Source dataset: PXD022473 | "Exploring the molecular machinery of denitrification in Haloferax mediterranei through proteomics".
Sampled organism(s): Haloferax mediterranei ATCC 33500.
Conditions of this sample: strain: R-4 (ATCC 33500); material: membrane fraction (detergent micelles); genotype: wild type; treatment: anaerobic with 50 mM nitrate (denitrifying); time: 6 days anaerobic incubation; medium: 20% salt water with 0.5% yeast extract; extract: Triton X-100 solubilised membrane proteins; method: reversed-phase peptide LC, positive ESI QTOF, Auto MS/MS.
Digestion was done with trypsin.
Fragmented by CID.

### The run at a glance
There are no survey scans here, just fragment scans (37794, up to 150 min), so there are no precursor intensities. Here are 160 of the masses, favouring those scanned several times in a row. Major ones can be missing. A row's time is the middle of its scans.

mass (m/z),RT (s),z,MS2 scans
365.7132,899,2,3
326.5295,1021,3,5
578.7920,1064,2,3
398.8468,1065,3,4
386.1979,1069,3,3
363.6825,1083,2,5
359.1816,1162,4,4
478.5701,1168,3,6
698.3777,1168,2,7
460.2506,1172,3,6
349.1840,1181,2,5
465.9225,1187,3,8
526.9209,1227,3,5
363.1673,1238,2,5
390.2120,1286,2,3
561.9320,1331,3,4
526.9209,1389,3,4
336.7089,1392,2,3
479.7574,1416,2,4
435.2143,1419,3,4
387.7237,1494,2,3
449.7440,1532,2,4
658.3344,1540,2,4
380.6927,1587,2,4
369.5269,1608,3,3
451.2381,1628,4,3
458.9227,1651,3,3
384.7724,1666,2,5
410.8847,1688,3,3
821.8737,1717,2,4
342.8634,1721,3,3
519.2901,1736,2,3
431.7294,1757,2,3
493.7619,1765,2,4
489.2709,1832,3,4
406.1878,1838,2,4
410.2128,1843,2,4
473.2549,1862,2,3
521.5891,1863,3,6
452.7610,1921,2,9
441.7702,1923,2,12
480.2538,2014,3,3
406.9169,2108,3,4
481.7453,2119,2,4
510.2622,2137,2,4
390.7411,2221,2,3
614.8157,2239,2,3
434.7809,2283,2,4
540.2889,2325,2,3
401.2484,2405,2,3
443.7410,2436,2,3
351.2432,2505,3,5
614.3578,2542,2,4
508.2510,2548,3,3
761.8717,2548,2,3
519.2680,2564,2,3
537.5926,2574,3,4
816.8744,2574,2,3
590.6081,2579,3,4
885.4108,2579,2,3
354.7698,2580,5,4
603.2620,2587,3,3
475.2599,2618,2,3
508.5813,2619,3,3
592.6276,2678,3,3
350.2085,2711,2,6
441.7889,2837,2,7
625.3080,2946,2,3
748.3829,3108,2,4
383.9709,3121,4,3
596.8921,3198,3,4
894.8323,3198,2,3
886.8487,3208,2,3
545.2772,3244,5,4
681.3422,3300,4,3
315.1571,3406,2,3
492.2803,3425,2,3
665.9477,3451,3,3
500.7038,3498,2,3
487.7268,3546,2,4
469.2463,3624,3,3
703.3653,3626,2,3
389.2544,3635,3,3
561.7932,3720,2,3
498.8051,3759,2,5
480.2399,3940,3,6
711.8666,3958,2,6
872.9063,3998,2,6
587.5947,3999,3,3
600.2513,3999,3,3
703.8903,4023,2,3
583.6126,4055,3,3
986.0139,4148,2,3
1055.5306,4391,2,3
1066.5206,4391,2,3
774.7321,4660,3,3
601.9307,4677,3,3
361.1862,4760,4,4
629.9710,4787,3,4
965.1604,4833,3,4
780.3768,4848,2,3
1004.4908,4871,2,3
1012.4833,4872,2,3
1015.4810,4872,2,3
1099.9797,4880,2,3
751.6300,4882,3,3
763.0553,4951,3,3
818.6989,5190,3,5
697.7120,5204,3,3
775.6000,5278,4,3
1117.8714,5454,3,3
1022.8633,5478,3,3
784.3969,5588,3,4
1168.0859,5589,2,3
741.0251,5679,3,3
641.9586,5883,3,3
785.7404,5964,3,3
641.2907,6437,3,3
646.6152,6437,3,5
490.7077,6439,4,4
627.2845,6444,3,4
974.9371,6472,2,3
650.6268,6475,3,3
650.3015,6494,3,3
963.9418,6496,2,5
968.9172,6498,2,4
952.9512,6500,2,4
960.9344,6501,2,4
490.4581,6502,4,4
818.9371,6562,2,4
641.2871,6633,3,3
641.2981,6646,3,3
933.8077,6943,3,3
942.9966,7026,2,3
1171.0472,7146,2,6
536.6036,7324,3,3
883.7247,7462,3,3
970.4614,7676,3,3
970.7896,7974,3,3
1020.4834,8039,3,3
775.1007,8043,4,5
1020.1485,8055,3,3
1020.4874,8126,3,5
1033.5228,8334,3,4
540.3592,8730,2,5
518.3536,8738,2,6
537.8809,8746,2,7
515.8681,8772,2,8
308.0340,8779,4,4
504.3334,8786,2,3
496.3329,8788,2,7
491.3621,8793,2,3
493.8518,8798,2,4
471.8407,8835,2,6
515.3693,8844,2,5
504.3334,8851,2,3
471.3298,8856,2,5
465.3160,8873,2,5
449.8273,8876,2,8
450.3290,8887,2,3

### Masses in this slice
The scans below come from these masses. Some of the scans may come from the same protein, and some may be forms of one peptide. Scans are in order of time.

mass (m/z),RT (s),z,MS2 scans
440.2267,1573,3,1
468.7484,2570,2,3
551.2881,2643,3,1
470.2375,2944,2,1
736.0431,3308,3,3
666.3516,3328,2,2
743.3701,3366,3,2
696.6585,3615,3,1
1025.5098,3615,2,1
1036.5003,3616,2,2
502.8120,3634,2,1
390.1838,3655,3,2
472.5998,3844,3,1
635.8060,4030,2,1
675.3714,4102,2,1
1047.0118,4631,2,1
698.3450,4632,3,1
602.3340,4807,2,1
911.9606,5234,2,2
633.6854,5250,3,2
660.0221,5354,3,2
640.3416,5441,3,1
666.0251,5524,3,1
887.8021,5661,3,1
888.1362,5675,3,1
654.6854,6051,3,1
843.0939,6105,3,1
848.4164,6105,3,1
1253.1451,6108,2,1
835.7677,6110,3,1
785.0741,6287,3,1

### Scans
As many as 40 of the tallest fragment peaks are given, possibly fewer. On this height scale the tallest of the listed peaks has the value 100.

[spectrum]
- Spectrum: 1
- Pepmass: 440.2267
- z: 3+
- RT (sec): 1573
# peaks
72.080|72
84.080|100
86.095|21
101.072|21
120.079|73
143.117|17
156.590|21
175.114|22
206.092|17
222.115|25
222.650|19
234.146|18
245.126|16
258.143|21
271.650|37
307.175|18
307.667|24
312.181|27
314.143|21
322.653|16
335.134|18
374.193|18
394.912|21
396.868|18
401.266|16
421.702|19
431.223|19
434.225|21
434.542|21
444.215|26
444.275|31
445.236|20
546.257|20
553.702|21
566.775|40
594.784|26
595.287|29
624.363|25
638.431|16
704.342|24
Match: EREQFGQPISK (tentative, 60%)
Source protein: Acyl-CoA dehydrogenase (acd, I3R3W2), if the peptide is right
Annotated peaks: 84.080 imm(K-NH3), 86.095 imm(L/I), 101.072 imm(Q), 120.079 imm(F), 234.146 y2, 434.225 precursor-H2O³⁺, 444.275 y4

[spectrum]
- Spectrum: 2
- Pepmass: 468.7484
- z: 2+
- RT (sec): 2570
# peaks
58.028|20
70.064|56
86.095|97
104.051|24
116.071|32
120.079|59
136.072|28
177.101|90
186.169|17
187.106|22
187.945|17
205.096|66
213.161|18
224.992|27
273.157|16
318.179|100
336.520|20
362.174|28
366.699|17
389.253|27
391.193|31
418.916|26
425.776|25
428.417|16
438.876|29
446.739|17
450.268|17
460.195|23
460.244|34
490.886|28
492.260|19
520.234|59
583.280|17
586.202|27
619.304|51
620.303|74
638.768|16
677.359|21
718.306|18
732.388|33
Match: GFLVETDR (fairly confident, 90%)
Source protein: glutaryl-CoA dehydrogenase (ETF) (acd_1, I3R142)
Annotated peaks: 86.095 imm(L/I), 120.079 imm(F), 177.101 a2, 205.096 b2, 213.161 LV internal, 318.179 b3, 366.699 y6²⁺, 391.193 y3, 520.234 y4, 619.304 y5, 732.388 y6

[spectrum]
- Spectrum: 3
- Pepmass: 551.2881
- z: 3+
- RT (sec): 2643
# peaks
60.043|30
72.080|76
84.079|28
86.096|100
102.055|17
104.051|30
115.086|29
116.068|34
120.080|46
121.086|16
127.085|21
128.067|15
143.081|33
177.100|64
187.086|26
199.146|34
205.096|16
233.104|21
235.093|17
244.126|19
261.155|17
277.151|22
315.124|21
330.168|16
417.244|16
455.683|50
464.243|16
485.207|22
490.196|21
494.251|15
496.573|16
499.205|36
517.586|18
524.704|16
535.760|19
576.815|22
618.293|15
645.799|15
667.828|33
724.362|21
Match: GFLVETDRDGVTTNK (fairly confident, 90%)
Source protein: glutaryl-CoA dehydrogenase (ETF) (acd_1, I3R142)
Annotated peaks: 72.080 imm(V), 84.079 imm(K-NH3), 86.096 imm(L/I), 102.055 imm(E), 120.080 imm(F), 177.100 a2, 187.086 b2-H2O, 205.096 b2, 244.126 y2-NH3, 261.155 y2, 417.244 b4, 494.251 y9-H2O²⁺, 618.293 y11²⁺, 667.828 y12²⁺, 724.362 y13²⁺

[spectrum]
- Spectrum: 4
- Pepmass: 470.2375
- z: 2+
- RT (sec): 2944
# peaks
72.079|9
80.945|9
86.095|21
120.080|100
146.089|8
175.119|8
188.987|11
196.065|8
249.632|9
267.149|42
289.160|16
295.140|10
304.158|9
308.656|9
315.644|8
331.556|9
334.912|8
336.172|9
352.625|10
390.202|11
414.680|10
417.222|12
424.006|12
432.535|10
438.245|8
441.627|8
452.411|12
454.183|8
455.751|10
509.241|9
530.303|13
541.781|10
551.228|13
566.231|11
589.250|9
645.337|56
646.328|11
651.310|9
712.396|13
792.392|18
Match: FFDIQNR (confident, 99%)
Source protein: Nucleic acid-binding protein (HFX_0555, I3R222)
Annotated peaks: 86.095 imm(L/I), 120.080 imm(F), 175.119 y1, 267.149 a2, 289.160 y2, 295.140 b2, 417.222 y3, 530.303 y4, 645.337 y5, 651.310 b5, 792.392 y6

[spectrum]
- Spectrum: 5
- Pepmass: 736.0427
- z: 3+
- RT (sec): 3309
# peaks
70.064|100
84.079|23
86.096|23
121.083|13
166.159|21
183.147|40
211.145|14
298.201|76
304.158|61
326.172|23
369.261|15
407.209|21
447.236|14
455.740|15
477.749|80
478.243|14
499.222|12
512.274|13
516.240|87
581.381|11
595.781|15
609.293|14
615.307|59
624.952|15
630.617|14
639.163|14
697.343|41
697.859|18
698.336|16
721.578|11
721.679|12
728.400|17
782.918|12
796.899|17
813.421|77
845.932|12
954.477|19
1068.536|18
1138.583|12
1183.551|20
Match: RVLDGSGQPIDGGPEIVPDER (confident, 99%)
Source protein: A-type ATP synthase subunit B (atpB, I3R1D2)
Annotated peaks: 70.064 imm(P), 86.096 imm(L/I), 183.147 PI-CO internal, 211.145 PI internal, 304.158 y2, 326.172 PID internal, 369.261 b3, 407.209 b8²⁺, 447.236 b9-NH3²⁺, 455.740 b9²⁺, 477.749 y8²⁺, 499.222 y4-NH3, 512.274 b10²⁺, 516.240 y4, 615.307 y5, 697.343 y13²⁺, 728.400 y6, 813.421 b8, 845.932 b17²⁺, 954.477 y8, 1068.536 y10, 1138.583 b11, 1183.551 y11

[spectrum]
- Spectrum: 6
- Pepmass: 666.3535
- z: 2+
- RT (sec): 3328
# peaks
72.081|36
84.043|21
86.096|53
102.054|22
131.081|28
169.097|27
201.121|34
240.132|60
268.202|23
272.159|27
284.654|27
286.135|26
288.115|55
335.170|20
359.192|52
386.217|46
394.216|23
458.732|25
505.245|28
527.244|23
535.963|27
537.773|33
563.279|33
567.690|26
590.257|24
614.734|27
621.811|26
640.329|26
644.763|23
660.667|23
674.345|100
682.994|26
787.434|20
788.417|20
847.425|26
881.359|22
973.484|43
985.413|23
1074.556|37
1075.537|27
Match: ASVTGEIGLDDVR (fairly confident, 90%)
Source protein: glutaryl-CoA dehydrogenase (ETF) (acd_1, I3R142)
Annotated peaks: 72.081 imm(V), 84.043 imm(E-H2O), 86.096 imm(L/I), 102.054 imm(E), 131.081 a2, 201.121 VT internal, 240.132 b3-H2O, 359.192 b4, 394.216 y7²⁺, 458.732 y8²⁺, 527.244 b6-H2O, 537.773 y10²⁺, 621.811 y12-H2O²⁺, 640.329 b7-H2O, 674.345 y6, 787.434 y7, 973.484 y9, 1074.556 y10

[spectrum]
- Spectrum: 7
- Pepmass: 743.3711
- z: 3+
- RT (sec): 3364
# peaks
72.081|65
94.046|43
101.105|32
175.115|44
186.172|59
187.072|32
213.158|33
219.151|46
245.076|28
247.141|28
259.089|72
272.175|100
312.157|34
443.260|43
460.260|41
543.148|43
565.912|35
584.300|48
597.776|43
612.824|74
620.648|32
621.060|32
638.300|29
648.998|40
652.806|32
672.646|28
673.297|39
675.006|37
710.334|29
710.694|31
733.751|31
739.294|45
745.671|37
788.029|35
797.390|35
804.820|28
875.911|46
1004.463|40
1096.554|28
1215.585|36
Match: VLDGSGQPIDGGPEIVPDERR with a sodium ion in place of a proton (+21.982 Da) (unlocalised) (tentative, 40%)
Source protein: A-type ATP synthase subunit B (atpB, I3R1D2), if the peptide is right
Annotated peaks: 72.081 imm(V), 213.158 b2, 312.157 VPD internal, 460.260 y3, 584.300 y10²⁺, 612.824 y11²⁺, 672.646 y19³⁺, 1004.463 b10, 1215.585 b13

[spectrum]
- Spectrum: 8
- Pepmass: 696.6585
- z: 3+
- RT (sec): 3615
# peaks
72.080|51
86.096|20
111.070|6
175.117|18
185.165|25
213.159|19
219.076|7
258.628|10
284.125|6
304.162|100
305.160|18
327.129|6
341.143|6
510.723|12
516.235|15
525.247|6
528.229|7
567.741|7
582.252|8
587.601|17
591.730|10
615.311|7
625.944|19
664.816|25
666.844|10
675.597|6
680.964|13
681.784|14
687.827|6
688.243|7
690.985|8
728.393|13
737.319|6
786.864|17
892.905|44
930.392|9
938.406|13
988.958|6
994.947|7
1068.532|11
Match: VLDGSGQPIDGGPEIVPDER with a calcium ion in place of two protons (+37.947 Da) (unlocalised) (tentative, 40%)
Source protein: A-type ATP synthase subunit B (atpB, I3R1D2), if the peptide is right
Annotated peaks: 72.080 imm(V), 86.096 imm(L/I), 175.117 y1, 185.165 a2, 213.159 b2, 258.628 y4²⁺, 284.125 GPE internal, 304.162 y2, 327.129 DGGP internal, 341.143 GGPE internal, 516.235 y4, 615.311 y5, 690.985 precursor-NH3³⁺, 728.393 y6, 938.406 y18²⁺, 994.947 y19²⁺, 1068.532 y10

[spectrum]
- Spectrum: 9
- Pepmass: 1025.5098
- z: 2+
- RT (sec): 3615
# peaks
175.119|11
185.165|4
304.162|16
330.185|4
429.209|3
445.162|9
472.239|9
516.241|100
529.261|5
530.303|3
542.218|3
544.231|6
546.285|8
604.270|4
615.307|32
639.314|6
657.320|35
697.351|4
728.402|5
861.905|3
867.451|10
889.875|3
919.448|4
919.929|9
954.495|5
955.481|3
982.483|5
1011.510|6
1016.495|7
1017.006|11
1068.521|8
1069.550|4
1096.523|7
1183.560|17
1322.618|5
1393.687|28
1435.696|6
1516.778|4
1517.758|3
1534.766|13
Relative to scan 5, this peptide measures about 156.10 Da lighter. The peaks in common include that scan's y2, y4, y5, y6, y8, y10, y11 and y13²⁺. Shifted by that mass: that scan's b8 to 657.320 (b7 here), b11 to 982.483 (b10 here).
Match: VLDGSGQPIDGGPEIVPDER (confident, 99%)
Source protein: A-type ATP synthase subunit B (atpB, I3R1D2)
Annotated peaks: 175.119 y1, 185.165 a2, 304.162 y2, 472.239 b5, 516.241 y4, 529.261 b6, 615.307 y5, 639.314 b7-H2O, 657.320 b7, 697.351 y13²⁺, 728.402 y6, 861.905 y17²⁺, 867.451 b9, 954.495 y8, 982.483 b10, 1011.510 y9, 1016.495 precursor-H2O²⁺, 1017.006 precursor-NH3²⁺, 1068.521 y10, 1096.523 b12, 1183.560 y11, 1322.618 b14, 1393.687 y13, 1435.696 b15, 1516.778 b16-H2O, 1517.758 b16-NH3, 1534.766 b16

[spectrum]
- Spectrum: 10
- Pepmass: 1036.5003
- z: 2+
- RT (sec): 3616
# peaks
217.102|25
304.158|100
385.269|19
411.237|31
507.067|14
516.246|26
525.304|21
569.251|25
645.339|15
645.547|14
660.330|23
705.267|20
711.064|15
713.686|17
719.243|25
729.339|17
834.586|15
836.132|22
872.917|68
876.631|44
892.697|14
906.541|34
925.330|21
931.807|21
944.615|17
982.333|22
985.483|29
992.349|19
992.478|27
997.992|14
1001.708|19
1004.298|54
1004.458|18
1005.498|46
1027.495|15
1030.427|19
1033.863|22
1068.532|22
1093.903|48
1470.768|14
Match: VLDGSGQPIDGGPEIVPDER with a sodium ion in place of a proton (+21.982 Da); the site is not settled (doubtful, 25%)
Source protein: A-type ATP synthase subunit B (atpB, I3R1D2), if the peptide is right
Annotated peaks: 304.158 y2, 516.246 y4, 1004.458 b10, 1027.495 precursor-H2O²⁺, 1068.532 y10

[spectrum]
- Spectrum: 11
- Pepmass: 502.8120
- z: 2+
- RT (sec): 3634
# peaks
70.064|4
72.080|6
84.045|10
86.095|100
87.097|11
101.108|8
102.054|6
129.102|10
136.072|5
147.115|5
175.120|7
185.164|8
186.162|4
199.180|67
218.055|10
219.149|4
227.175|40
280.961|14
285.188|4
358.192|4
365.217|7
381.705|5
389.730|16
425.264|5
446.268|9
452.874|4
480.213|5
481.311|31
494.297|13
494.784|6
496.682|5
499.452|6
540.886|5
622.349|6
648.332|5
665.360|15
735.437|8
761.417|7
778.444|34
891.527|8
Match: no peptide assigned

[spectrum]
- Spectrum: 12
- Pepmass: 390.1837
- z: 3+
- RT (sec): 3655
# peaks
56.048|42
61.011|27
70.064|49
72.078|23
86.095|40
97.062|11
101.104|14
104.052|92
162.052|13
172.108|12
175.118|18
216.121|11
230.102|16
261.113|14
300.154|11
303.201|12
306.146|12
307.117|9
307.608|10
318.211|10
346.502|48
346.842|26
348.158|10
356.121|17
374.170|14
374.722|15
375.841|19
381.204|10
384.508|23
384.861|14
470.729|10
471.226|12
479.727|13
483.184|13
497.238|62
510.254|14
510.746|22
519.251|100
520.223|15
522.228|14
Match: none found

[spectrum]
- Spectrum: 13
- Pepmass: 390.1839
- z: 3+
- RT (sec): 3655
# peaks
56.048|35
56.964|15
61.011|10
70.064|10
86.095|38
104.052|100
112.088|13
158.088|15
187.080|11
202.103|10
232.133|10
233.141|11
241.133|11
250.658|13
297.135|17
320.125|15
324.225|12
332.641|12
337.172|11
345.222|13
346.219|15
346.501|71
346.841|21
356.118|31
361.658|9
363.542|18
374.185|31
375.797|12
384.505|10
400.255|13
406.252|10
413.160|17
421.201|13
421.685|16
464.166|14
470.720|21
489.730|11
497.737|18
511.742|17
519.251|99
Match: none found

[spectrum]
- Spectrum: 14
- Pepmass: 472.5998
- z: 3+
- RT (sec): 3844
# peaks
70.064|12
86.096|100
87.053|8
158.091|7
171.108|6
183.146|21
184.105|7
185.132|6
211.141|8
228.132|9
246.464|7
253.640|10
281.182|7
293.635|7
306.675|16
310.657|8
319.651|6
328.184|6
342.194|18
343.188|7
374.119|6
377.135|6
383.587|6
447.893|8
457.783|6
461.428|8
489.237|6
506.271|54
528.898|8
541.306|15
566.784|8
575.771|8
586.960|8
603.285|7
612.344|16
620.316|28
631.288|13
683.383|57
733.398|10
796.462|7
Match: RDIVGAAINPFSR (fairly confident, 90%)
Source protein: A-type ATP synthase subunit B (atpB, I3R1D2)
Annotated peaks: 70.064 imm(P), 86.096 imm(L/I), 158.091 y1-NH3, 184.105 b3-H2O²⁺, 228.132 IN internal, 253.640 y4²⁺, 306.675 b6²⁺, 310.657 y5²⁺, 328.184 DIV internal, 342.194 b7²⁺, 489.237 y4-NH3, 506.271 y4, 541.306 b5, 603.285 y5-NH3, 612.344 b6, 620.316 y5, 683.383 b7, 733.398 y6, 796.462 b8

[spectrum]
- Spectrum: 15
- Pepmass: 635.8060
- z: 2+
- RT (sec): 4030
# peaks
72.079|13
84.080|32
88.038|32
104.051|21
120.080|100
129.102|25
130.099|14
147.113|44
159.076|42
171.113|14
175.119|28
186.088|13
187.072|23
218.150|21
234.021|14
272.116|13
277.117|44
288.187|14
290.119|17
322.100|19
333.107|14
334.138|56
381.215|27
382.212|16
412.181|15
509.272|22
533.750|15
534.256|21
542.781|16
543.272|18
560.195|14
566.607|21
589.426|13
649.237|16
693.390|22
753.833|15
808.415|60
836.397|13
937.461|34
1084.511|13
Match: DAFEDALQYAK (confident, 99%)
Source protein: glutaryl-CoA dehydrogenase (ETF) (acd_1, I3R142)
Annotated peaks: 84.080 imm(K-NH3), 88.038 a1, 120.080 imm(F), 129.102 y1-H2O, 147.113 y1, 159.076 a2, 187.072 b2, 218.150 y2, 277.117 FE internal, 334.138 b3, 381.215 y3, 509.272 y4, 534.256 y9-NH3²⁺, 560.195 b5-H2O, 649.237 b6, 693.390 y6, 808.415 y7, 937.461 y8, 1084.511 y9

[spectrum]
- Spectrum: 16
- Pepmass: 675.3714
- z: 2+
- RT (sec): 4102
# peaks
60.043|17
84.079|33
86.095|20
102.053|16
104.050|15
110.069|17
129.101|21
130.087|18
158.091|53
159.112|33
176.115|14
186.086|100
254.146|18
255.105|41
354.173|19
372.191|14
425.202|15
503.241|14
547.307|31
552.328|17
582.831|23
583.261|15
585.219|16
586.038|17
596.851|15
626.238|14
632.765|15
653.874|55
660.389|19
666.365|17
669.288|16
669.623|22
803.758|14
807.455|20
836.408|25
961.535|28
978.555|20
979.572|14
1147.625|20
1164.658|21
Match: NASVK[+43.0058]FLGETLK (tentative, 40%)
Source protein: A-type ATP synthase subunit B (atpB, I3R1D2), if the peptide is right
Annotated peaks: 60.043 imm(S), 86.095 imm(L/I), 102.053 imm(E), 129.101 y1-H2O, 130.087 y1-NH3, 158.091 a2, 186.086 b2, 255.105 b3-H2O, 354.173 b4-H2O, 372.191 b4, 547.307 y5, 582.831 y10²⁺, 660.389 y6, 666.365 precursor-H2O²⁺, 807.455 y7, 961.535 y8-NH3, 978.555 y8, 1147.625 y10-NH3, 1164.658 y10

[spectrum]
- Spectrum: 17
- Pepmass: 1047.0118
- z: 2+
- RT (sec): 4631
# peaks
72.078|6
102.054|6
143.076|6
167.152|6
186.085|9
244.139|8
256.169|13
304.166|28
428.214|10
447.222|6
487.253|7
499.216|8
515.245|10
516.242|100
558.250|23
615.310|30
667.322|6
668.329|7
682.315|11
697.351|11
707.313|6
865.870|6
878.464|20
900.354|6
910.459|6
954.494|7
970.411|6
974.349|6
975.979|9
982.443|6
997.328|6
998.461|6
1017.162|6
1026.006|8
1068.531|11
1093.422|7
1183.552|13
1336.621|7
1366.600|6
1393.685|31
Relative to scan 9, this peptide measures about 43.00 Da heavier. The peaks in common include scan 9's y2, y4, y5, y8, y10, y11, y13 and y13²⁺. Moved by the same mass: that scan's b5 to 515.245, b9 to 910.459.
Match: [+43.0058]-VLDGSGQPIDGGPEIVPDER (fairly confident, 85%)
Source protein: A-type ATP synthase subunit B (atpB, I3R1D2)
Annotated peaks: 72.078 imm(V), 102.054 imm(E), 256.169 b2, 304.166 y2, 428.214 b4, 487.253 a5, 499.216 y4-NH3, 515.245 b5, 516.242 y4, 615.310 y5, 682.315 b7-H2O, 697.351 y13²⁺, 910.459 b9, 954.494 y8, 975.979 y19²⁺, 1068.531 y10, 1183.552 y11, 1393.685 y13

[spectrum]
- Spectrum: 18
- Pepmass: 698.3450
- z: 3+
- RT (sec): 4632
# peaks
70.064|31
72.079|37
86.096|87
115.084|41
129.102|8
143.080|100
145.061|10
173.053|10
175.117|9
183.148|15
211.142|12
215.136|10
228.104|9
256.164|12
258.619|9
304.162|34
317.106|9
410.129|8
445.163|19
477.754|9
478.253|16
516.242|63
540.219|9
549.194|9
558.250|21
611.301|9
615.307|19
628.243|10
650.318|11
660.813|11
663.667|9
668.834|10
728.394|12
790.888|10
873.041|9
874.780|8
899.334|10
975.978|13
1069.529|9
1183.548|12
Match: [+43.0058]-VLDGSGQPIDGGPEIVPDER (tentative, 40%)
Source protein: A-type ATP synthase subunit B (atpB, I3R1D2), if the peptide is right
Annotated peaks: 70.064 imm(P), 72.079 imm(V), 86.096 imm(L/I), 143.080 b1, 145.061 GS internal, 173.053 DG internal, 175.117 y1, 183.148 PI-CO internal, 211.142 PI internal, 256.164 b2, 304.162 y2, 317.106 DGSG internal, 477.754 y8²⁺, 516.242 y4, 615.307 y5, 728.394 y6, 975.978 y19²⁺, 1183.548 y11

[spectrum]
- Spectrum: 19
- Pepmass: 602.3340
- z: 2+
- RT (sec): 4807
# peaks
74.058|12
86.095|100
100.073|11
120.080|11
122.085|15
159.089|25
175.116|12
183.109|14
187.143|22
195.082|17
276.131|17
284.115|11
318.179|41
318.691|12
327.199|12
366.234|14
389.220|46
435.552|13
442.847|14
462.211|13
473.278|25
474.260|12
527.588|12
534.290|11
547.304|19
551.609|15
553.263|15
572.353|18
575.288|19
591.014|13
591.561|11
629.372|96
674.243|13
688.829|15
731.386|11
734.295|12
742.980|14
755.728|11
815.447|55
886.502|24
Match: FGIAWGVVGAAR (confident, 99%)
Source protein: glutaryl-CoA dehydrogenase (ETF) (acd_1, I3R142)
Annotated peaks: 86.095 imm(L/I), 120.080 imm(F), 159.089 imm(W), 175.116 y1, 318.179 b3, 327.199 VVGA internal, 389.220 b4, 473.278 y5, 547.304 a5, 572.353 y6, 575.288 b5, 629.372 y7, 731.386 b7, 815.447 y8, 886.502 y9

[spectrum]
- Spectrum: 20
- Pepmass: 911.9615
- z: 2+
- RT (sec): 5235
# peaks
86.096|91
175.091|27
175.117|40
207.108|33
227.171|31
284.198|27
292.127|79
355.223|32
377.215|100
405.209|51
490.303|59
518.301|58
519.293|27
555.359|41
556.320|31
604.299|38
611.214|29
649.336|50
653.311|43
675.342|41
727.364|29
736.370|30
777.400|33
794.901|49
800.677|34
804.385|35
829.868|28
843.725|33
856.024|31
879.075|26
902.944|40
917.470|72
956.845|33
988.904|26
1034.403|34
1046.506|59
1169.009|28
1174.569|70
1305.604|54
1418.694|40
Match: AYGLLMQELEAGDSGLR (confident, 99%)
Source protein: glutaryl-CoA dehydrogenase (ETF) (acd_1, I3R142)
Annotated peaks: 86.096 imm(L/I), 175.117 y1, 284.198 GLL internal, 292.127 b3, 377.215 a4, 405.209 b4, 490.303 a5, 518.301 b5, 604.299 y6, 649.336 b6, 653.311 y12²⁺, 675.342 y7, 777.400 b7, 794.901 y15²⁺, 804.385 y8, 902.944 precursor-H2O²⁺, 917.470 y9, 1046.506 y10, 1174.569 y11, 1305.604 y12, 1418.694 y13

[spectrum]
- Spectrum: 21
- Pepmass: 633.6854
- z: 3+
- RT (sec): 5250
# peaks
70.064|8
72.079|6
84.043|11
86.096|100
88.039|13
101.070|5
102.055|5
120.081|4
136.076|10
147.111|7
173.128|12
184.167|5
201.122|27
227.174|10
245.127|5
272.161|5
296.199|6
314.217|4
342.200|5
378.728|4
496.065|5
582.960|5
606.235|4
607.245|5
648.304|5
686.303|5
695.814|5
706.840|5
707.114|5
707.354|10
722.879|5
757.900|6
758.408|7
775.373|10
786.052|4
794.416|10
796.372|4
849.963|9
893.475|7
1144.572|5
Match: ISIAALSVGLAQGAYEHAK (fairly confident, 90%)
Source protein: Acyl-CoA dehydrogenase (acd, I3R3W2)
Annotated peaks: 72.079 imm(V), 86.096 imm(L/I), 101.070 imm(Q), 102.055 imm(E), 136.076 imm(Y), 147.111 y1, 173.128 a2, 201.122 b2, 272.161 SIA internal, 296.199 b3-H2O, 757.900 y15²⁺, 758.408 y15²⁺ 13C, 775.373 y7, 849.963 y17²⁺, 893.475 y18²⁺, 1144.572 y11

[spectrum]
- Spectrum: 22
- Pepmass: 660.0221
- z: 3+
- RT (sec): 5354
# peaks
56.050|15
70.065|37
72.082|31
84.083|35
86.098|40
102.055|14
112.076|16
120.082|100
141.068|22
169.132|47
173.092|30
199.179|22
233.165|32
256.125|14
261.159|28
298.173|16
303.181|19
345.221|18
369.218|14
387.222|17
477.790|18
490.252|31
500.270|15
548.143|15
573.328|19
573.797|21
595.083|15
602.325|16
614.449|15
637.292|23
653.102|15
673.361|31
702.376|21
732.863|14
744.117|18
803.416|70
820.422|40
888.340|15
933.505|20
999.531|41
Match: FLGETLK[+43.0058]M[+15.9949]PVTEDLLGR (doubtful, 35%)
Source protein: A-type ATP synthase subunit B (atpB, I3R1D2), if the peptide is right
Annotated peaks: 70.065 imm(P), 72.082 imm(V), 86.098 imm(L/I), 102.055 imm(E), 120.082 imm(F), 233.165 a2, 261.159 b2, 298.173 PVT internal, 345.221 y3, 490.252 b8²⁺, 500.270 y9²⁺, 573.328 y5, 573.797 y10²⁺, 702.376 y6, 803.416 y7, 999.531 y9

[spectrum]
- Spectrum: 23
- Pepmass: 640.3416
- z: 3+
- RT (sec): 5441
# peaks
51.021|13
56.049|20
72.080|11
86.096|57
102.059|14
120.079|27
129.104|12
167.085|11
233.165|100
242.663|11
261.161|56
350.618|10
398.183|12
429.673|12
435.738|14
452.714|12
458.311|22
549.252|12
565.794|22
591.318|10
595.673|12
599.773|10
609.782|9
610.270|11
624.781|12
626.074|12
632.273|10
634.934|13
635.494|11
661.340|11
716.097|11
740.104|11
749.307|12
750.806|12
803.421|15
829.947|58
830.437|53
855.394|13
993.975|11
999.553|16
Match: FLGETLKMPVTEDLLGR (fairly confident, 90%)
Source protein: A-type ATP synthase subunit B (atpB, I3R1D2)
Annotated peaks: 72.080 imm(V), 86.096 imm(L/I), 120.079 imm(F), 233.165 a2, 261.161 b2, 458.311 y4, 829.947 y15²⁺, 999.553 y9

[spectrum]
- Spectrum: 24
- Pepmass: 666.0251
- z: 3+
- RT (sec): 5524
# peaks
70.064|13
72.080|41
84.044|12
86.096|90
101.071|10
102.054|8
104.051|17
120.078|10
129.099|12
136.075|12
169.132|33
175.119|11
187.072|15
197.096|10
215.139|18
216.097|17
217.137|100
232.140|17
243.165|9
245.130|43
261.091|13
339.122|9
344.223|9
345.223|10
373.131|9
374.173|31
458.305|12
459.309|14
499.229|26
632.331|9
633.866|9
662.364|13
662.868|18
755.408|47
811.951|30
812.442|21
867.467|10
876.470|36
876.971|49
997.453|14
Match: LMEIGEGTSEIQHLIIGR (confident, 99%)
Source protein: Acyl-CoA dehydrogenase (acd, I3R3W2)
Annotated peaks: 84.044 imm(E-H2O), 86.096 imm(L/I), 101.071 imm(Q), 102.054 imm(E), 104.051 imm(M), 175.119 y1, 187.072 GE internal, 217.137 a2, 232.140 y2, 245.130 b2, 261.091 ME internal, 345.223 y3, 374.173 b3, 458.305 y4, 633.866 y11²⁺, 662.364 y12²⁺, 662.868 y12²⁺ 13C, 755.408 y14²⁺, 811.951 y15²⁺, 867.467 y16-H2O²⁺, 876.470 y16²⁺, 876.971 y16²⁺ 13C

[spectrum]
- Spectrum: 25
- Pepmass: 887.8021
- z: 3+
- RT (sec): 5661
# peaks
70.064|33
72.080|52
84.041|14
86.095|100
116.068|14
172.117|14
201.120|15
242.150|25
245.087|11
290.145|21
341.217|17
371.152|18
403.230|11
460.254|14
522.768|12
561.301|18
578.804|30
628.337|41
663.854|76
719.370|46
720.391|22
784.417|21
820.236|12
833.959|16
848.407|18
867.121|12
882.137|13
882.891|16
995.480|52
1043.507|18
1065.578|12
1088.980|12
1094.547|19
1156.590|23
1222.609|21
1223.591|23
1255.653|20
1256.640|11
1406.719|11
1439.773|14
Match: RGQVLESSEGIVAIQVFEGTTGIDR (confident, 99%)
Source protein: A-type ATP synthase subunit B (atpB, I3R1D2)
Annotated peaks: 72.080 imm(V), 86.095 imm(L/I), 242.150 IQ internal, 290.145 y2, 341.217 QVL internal, 403.230 y3, 460.254 y4, 561.301 y5, 578.804 b11²⁺, 628.337 b12²⁺, 663.854 b13²⁺, 719.370 y7, 720.391 b14²⁺, 784.417 b15²⁺, 833.959 b16²⁺, 848.407 y8, 882.137 precursor-NH3³⁺, 995.480 y9, 1043.507 b10, 1094.547 y10, 1156.590 b11, 1222.609 y11, 1255.653 b12, 1406.719 y13, 1439.773 b14

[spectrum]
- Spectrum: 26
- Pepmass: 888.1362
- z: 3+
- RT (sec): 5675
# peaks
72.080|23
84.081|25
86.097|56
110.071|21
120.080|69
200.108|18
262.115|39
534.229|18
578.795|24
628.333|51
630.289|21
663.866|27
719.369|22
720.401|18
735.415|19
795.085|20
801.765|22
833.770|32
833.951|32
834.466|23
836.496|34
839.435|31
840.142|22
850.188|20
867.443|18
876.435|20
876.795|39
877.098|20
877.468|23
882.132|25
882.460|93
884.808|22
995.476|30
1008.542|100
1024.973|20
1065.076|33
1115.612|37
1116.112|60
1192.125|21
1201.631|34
Match: RGQVLESSEGIVAIQVFEGTTGIDR as its M+1 isotope (tentative, 50%)
Source protein: A-type ATP synthase subunit B (atpB, I3R1D2), if the peptide is right
Annotated peaks: 72.080 imm(V), 86.097 imm(L/I), 120.080 imm(F), 578.795 b11²⁺, 628.333 b12²⁺, 663.866 b13²⁺, 719.369 y7, 720.401 b14²⁺, 833.951 b16²⁺, 839.435 b8-H2O, 882.132 precursor-NH3³⁺, 882.460 precursor-NH3³⁺ 13C, 995.476 y9

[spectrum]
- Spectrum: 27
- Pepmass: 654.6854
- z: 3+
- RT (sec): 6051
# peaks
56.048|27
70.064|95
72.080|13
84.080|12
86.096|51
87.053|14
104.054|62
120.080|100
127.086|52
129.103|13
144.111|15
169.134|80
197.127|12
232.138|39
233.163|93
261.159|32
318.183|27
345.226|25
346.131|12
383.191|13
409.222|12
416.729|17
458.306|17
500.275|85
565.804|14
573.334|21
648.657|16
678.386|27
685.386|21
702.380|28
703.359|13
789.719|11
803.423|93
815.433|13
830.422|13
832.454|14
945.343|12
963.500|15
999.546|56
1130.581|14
Relative to scan 23, the neutral mass is about 43.03 Da heavier. The peaks in common include scan 23's b2, y4 and y9.
Match: FLGETLK[+43.0058]MPVTEDLLGR (fairly confident, 90%)
Source protein: A-type ATP synthase subunit B (atpB, I3R1D2)
Annotated peaks: 70.064 imm(P), 72.080 imm(V), 86.096 imm(L/I), 104.054 imm(M), 120.080 imm(F), 169.134 PV-CO internal, 197.127 PV internal, 232.138 y2, 233.163 a2, 261.159 b2, 318.183 b3, 345.226 y3, 416.729 b7²⁺, 458.306 y4, 500.275 y9²⁺, 565.804 y10²⁺, 573.334 y5, 702.380 y6, 803.423 y7, 815.433 b7-NH3, 832.454 b7, 963.500 b8, 999.546 y9, 1130.581 y10

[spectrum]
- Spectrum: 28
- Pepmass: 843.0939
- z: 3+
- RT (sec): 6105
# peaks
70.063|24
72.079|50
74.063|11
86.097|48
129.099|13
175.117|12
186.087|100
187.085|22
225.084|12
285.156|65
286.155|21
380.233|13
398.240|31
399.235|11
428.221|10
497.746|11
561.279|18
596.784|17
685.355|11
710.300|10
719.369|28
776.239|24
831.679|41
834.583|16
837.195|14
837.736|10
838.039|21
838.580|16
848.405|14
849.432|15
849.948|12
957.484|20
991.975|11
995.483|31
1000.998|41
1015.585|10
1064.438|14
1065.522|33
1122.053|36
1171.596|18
Match: GQVLESSEGIVAIQVFEGTTGIDR and a sodium ion in place of a proton (+21.982 Da), position not fixed by the fragments (tentative, 40%)
Source protein: A-type ATP synthase subunit B (atpB, I3R1D2), if the peptide is right
Annotated peaks: 72.079 imm(V), 86.097 imm(L/I), 175.117 y1, 186.087 b2, 285.156 b3, 380.233 b4-H2O, 398.240 b4, 719.369 y7, 848.405 y8, 957.484 y18²⁺, 995.483 y9, 1000.998 y19²⁺, 1065.522 y20²⁺, 1122.053 y21²⁺, 1171.596 y22²⁺

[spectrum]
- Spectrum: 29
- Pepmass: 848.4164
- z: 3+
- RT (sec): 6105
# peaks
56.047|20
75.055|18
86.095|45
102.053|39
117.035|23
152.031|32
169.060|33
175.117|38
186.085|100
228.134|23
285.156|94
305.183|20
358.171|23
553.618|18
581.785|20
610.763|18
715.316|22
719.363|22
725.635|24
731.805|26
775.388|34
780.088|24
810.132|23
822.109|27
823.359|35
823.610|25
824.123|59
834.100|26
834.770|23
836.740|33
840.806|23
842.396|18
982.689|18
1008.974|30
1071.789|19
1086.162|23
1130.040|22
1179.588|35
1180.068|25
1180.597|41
Match: unidentified

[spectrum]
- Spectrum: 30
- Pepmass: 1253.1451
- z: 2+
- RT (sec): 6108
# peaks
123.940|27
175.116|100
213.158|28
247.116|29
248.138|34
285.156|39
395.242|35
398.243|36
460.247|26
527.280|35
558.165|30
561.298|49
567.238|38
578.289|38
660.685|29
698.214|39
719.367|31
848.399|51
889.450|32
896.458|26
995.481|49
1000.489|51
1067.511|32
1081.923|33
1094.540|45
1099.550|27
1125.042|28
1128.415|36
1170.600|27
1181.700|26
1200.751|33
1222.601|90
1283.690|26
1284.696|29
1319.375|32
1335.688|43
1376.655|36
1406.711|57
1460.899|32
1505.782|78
Relative to scan 25, this peptide measures about 156.11 Da lighter. Recurring here: scan 25's y4, y5, y7, y8, y9, y10, y11 and y13. Moved by the same mass: that scan's b11 to 1000.489 (b10 here), b12 to 1099.550 (b11 here), b14 to 1283.690 (b13 here).
Match: GQVLESSEGIVAIQVFEGTTGIDR (confident, 99%)
Source protein: A-type ATP synthase subunit B (atpB, I3R1D2)
Annotated peaks: 175.116 y1, 213.158 VL internal, 285.156 b3, 398.243 b4, 460.247 y4, 527.280 b5, 561.298 y5, 719.367 y7, 848.399 y8, 995.481 y9, 1000.489 b10, 1094.540 y10, 1099.550 b11, 1170.600 b12, 1222.601 y11, 1283.690 b13, 1284.696 b13 13C, 1335.688 y12, 1406.711 y13, 1505.782 y14

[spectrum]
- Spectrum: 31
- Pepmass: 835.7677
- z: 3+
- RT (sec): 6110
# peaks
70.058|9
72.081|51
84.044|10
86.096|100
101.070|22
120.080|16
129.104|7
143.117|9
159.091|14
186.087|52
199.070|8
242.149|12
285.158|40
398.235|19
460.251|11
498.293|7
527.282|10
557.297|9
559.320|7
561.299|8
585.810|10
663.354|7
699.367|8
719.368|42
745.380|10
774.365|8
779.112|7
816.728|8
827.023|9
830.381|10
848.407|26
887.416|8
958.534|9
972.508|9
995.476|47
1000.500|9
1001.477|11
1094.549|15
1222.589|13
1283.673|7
Same neutral mass as scan 30, at another charge and at about the same time. Recurring here: scan 30's b13, y4, y5, y7, y8, y9, y10 and y11.
Match: GQVLESSEGIVAIQVFEGTTGIDR (confident, 99%)
Source protein: A-type ATP synthase subunit B (atpB, I3R1D2)
Annotated peaks: 72.081 imm(V), 84.044 imm(E-H2O), 86.096 imm(L/I), 101.070 imm(Q), 120.080 imm(F), 186.087 b2, 242.149 IQ internal, 285.158 b3, 398.235 b4, 460.251 y4, 527.282 b5, 561.299 y5, 719.368 y7, 830.381 b8, 848.407 y8, 887.416 b9, 995.476 y9, 1000.500 b10, 1094.549 y10, 1222.589 y11, 1283.673 b13

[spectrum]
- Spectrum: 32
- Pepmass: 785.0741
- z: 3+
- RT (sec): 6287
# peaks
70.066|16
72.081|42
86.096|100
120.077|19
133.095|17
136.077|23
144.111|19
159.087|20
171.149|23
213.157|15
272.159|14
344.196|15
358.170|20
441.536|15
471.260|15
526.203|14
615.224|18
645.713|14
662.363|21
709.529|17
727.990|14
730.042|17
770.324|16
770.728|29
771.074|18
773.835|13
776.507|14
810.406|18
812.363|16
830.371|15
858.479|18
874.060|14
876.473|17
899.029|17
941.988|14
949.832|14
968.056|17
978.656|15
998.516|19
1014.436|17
Match: no peptide assigned

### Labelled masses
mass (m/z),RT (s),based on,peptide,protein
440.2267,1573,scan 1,EREQFGQPISK (uncertain),"acd, if the peptide is right"
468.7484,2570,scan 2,GFLVETDR,glutaryl-CoA dehydrogenase (ETF) (I3R142)
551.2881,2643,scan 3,GFLVETDRDGVTTNK,glutaryl-CoA dehydrogenase (ETF) (I3R142)
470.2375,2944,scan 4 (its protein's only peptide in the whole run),FFDIQNR,Nucleic acid-binding protein (I3R222) (rests on one peptide)
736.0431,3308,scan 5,RVLDGSGQPIDGGPEIVPDER,atpB
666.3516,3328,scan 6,ASVTGEIGLDDVR,glutaryl-CoA dehydrogenase (ETF) (I3R142)
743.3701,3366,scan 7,VLDGSGQPIDGGPEIVPDERR + a sodium ion in place of a proton (+21.982 Da) (site open) (only a guess),"atpB, if the peptide is right"
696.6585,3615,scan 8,"VLDGSGQPIDGGPEIVPDER, carrying a calcium ion in place of two protons (+37.947 Da) at an undetermined site (only a guess)","atpB, if the peptide is right"
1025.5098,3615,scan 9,VLDGSGQPIDGGPEIVPDER,atpB
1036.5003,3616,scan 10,VLDGSGQPIDGGPEIVPDER with a sodium ion in place of a proton (+21.982 Da) (unlocalised) (only a guess),"atpB, if the peptide is right"
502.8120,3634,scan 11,not assigned,-
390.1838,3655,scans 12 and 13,not assigned,-
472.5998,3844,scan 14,RDIVGAAINPFSR,atpB
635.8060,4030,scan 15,DAFEDALQYAK,glutaryl-CoA dehydrogenase (ETF) (I3R142)
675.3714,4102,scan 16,NASVK[+43.0058]FLGETLK (only a guess),"atpB, if the peptide is right"
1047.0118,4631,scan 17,[+43.0058]-VLDGSGQPIDGGPEIVPDER,atpB
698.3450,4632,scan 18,[+43.0058]-VLDGSGQPIDGGPEIVPDER (only a guess),"atpB, if the peptide is right"
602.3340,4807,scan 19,FGIAWGVVGAAR,glutaryl-CoA dehydrogenase (ETF) (I3R142)
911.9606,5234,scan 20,AYGLLMQELEAGDSGLR,glutaryl-CoA dehydrogenase (ETF) (I3R142)
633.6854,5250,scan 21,ISIAALSVGLAQGAYEHAK,acd
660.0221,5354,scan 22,FLGETLK[+43.0058]M[+15.9949]PVTEDLLGR (only a guess),"atpB, if the peptide is right"
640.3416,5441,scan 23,FLGETLKMPVTEDLLGR,atpB
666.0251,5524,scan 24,LMEIGEGTSEIQHLIIGR,acd
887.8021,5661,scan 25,RGQVLESSEGIVAIQVFEGTTGIDR,atpB
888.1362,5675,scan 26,RGQVLESSEGIVAIQVFEGTTGIDR as its M+1 isotope (only a guess),"atpB, if the peptide is right"
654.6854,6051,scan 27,FLGETLK[+43.0058]MPVTEDLLGR,atpB
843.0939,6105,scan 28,"GQVLESSEGIVAIQVFEGTTGIDR and a sodium ion in place of a proton (+21.982 Da), position not fixed by the fragments (only a guess)","atpB, if the peptide is right"
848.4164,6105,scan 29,not assigned,-
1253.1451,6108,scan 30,GQVLESSEGIVAIQVFEGTTGIDR,atpB
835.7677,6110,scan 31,GQVLESSEGIVAIQVFEGTTGIDR,atpB
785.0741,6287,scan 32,not assigned,-

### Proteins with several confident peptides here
- Scans 2, 3, 6, 15, 19 and 20: 6 peptides of glutaryl-CoA dehydrogenase (ETF) (acd_1, I3R142). These scans cover residues 73-89, 187-201, 210-222 and 247-269 of its 387 residues.
- Scans 5, 9, 14, 17, 23, 25, 27, 30 and 31: 6 peptides of A-type ATP synthase subunit B (atpB, I3R1D2). These scans cover residues 40-64 and 70-119 of its 468 residues. Scans 7, 8, 10, 16, 18, 22, 26 and 28 may belong here too.
- Scans 21 and 24: 2 peptides of Acyl-CoA dehydrogenase (acd, I3R3W2). These scans cover residues 245-263 and 359-376 of its 380 residues. Scan 1 may belong here too.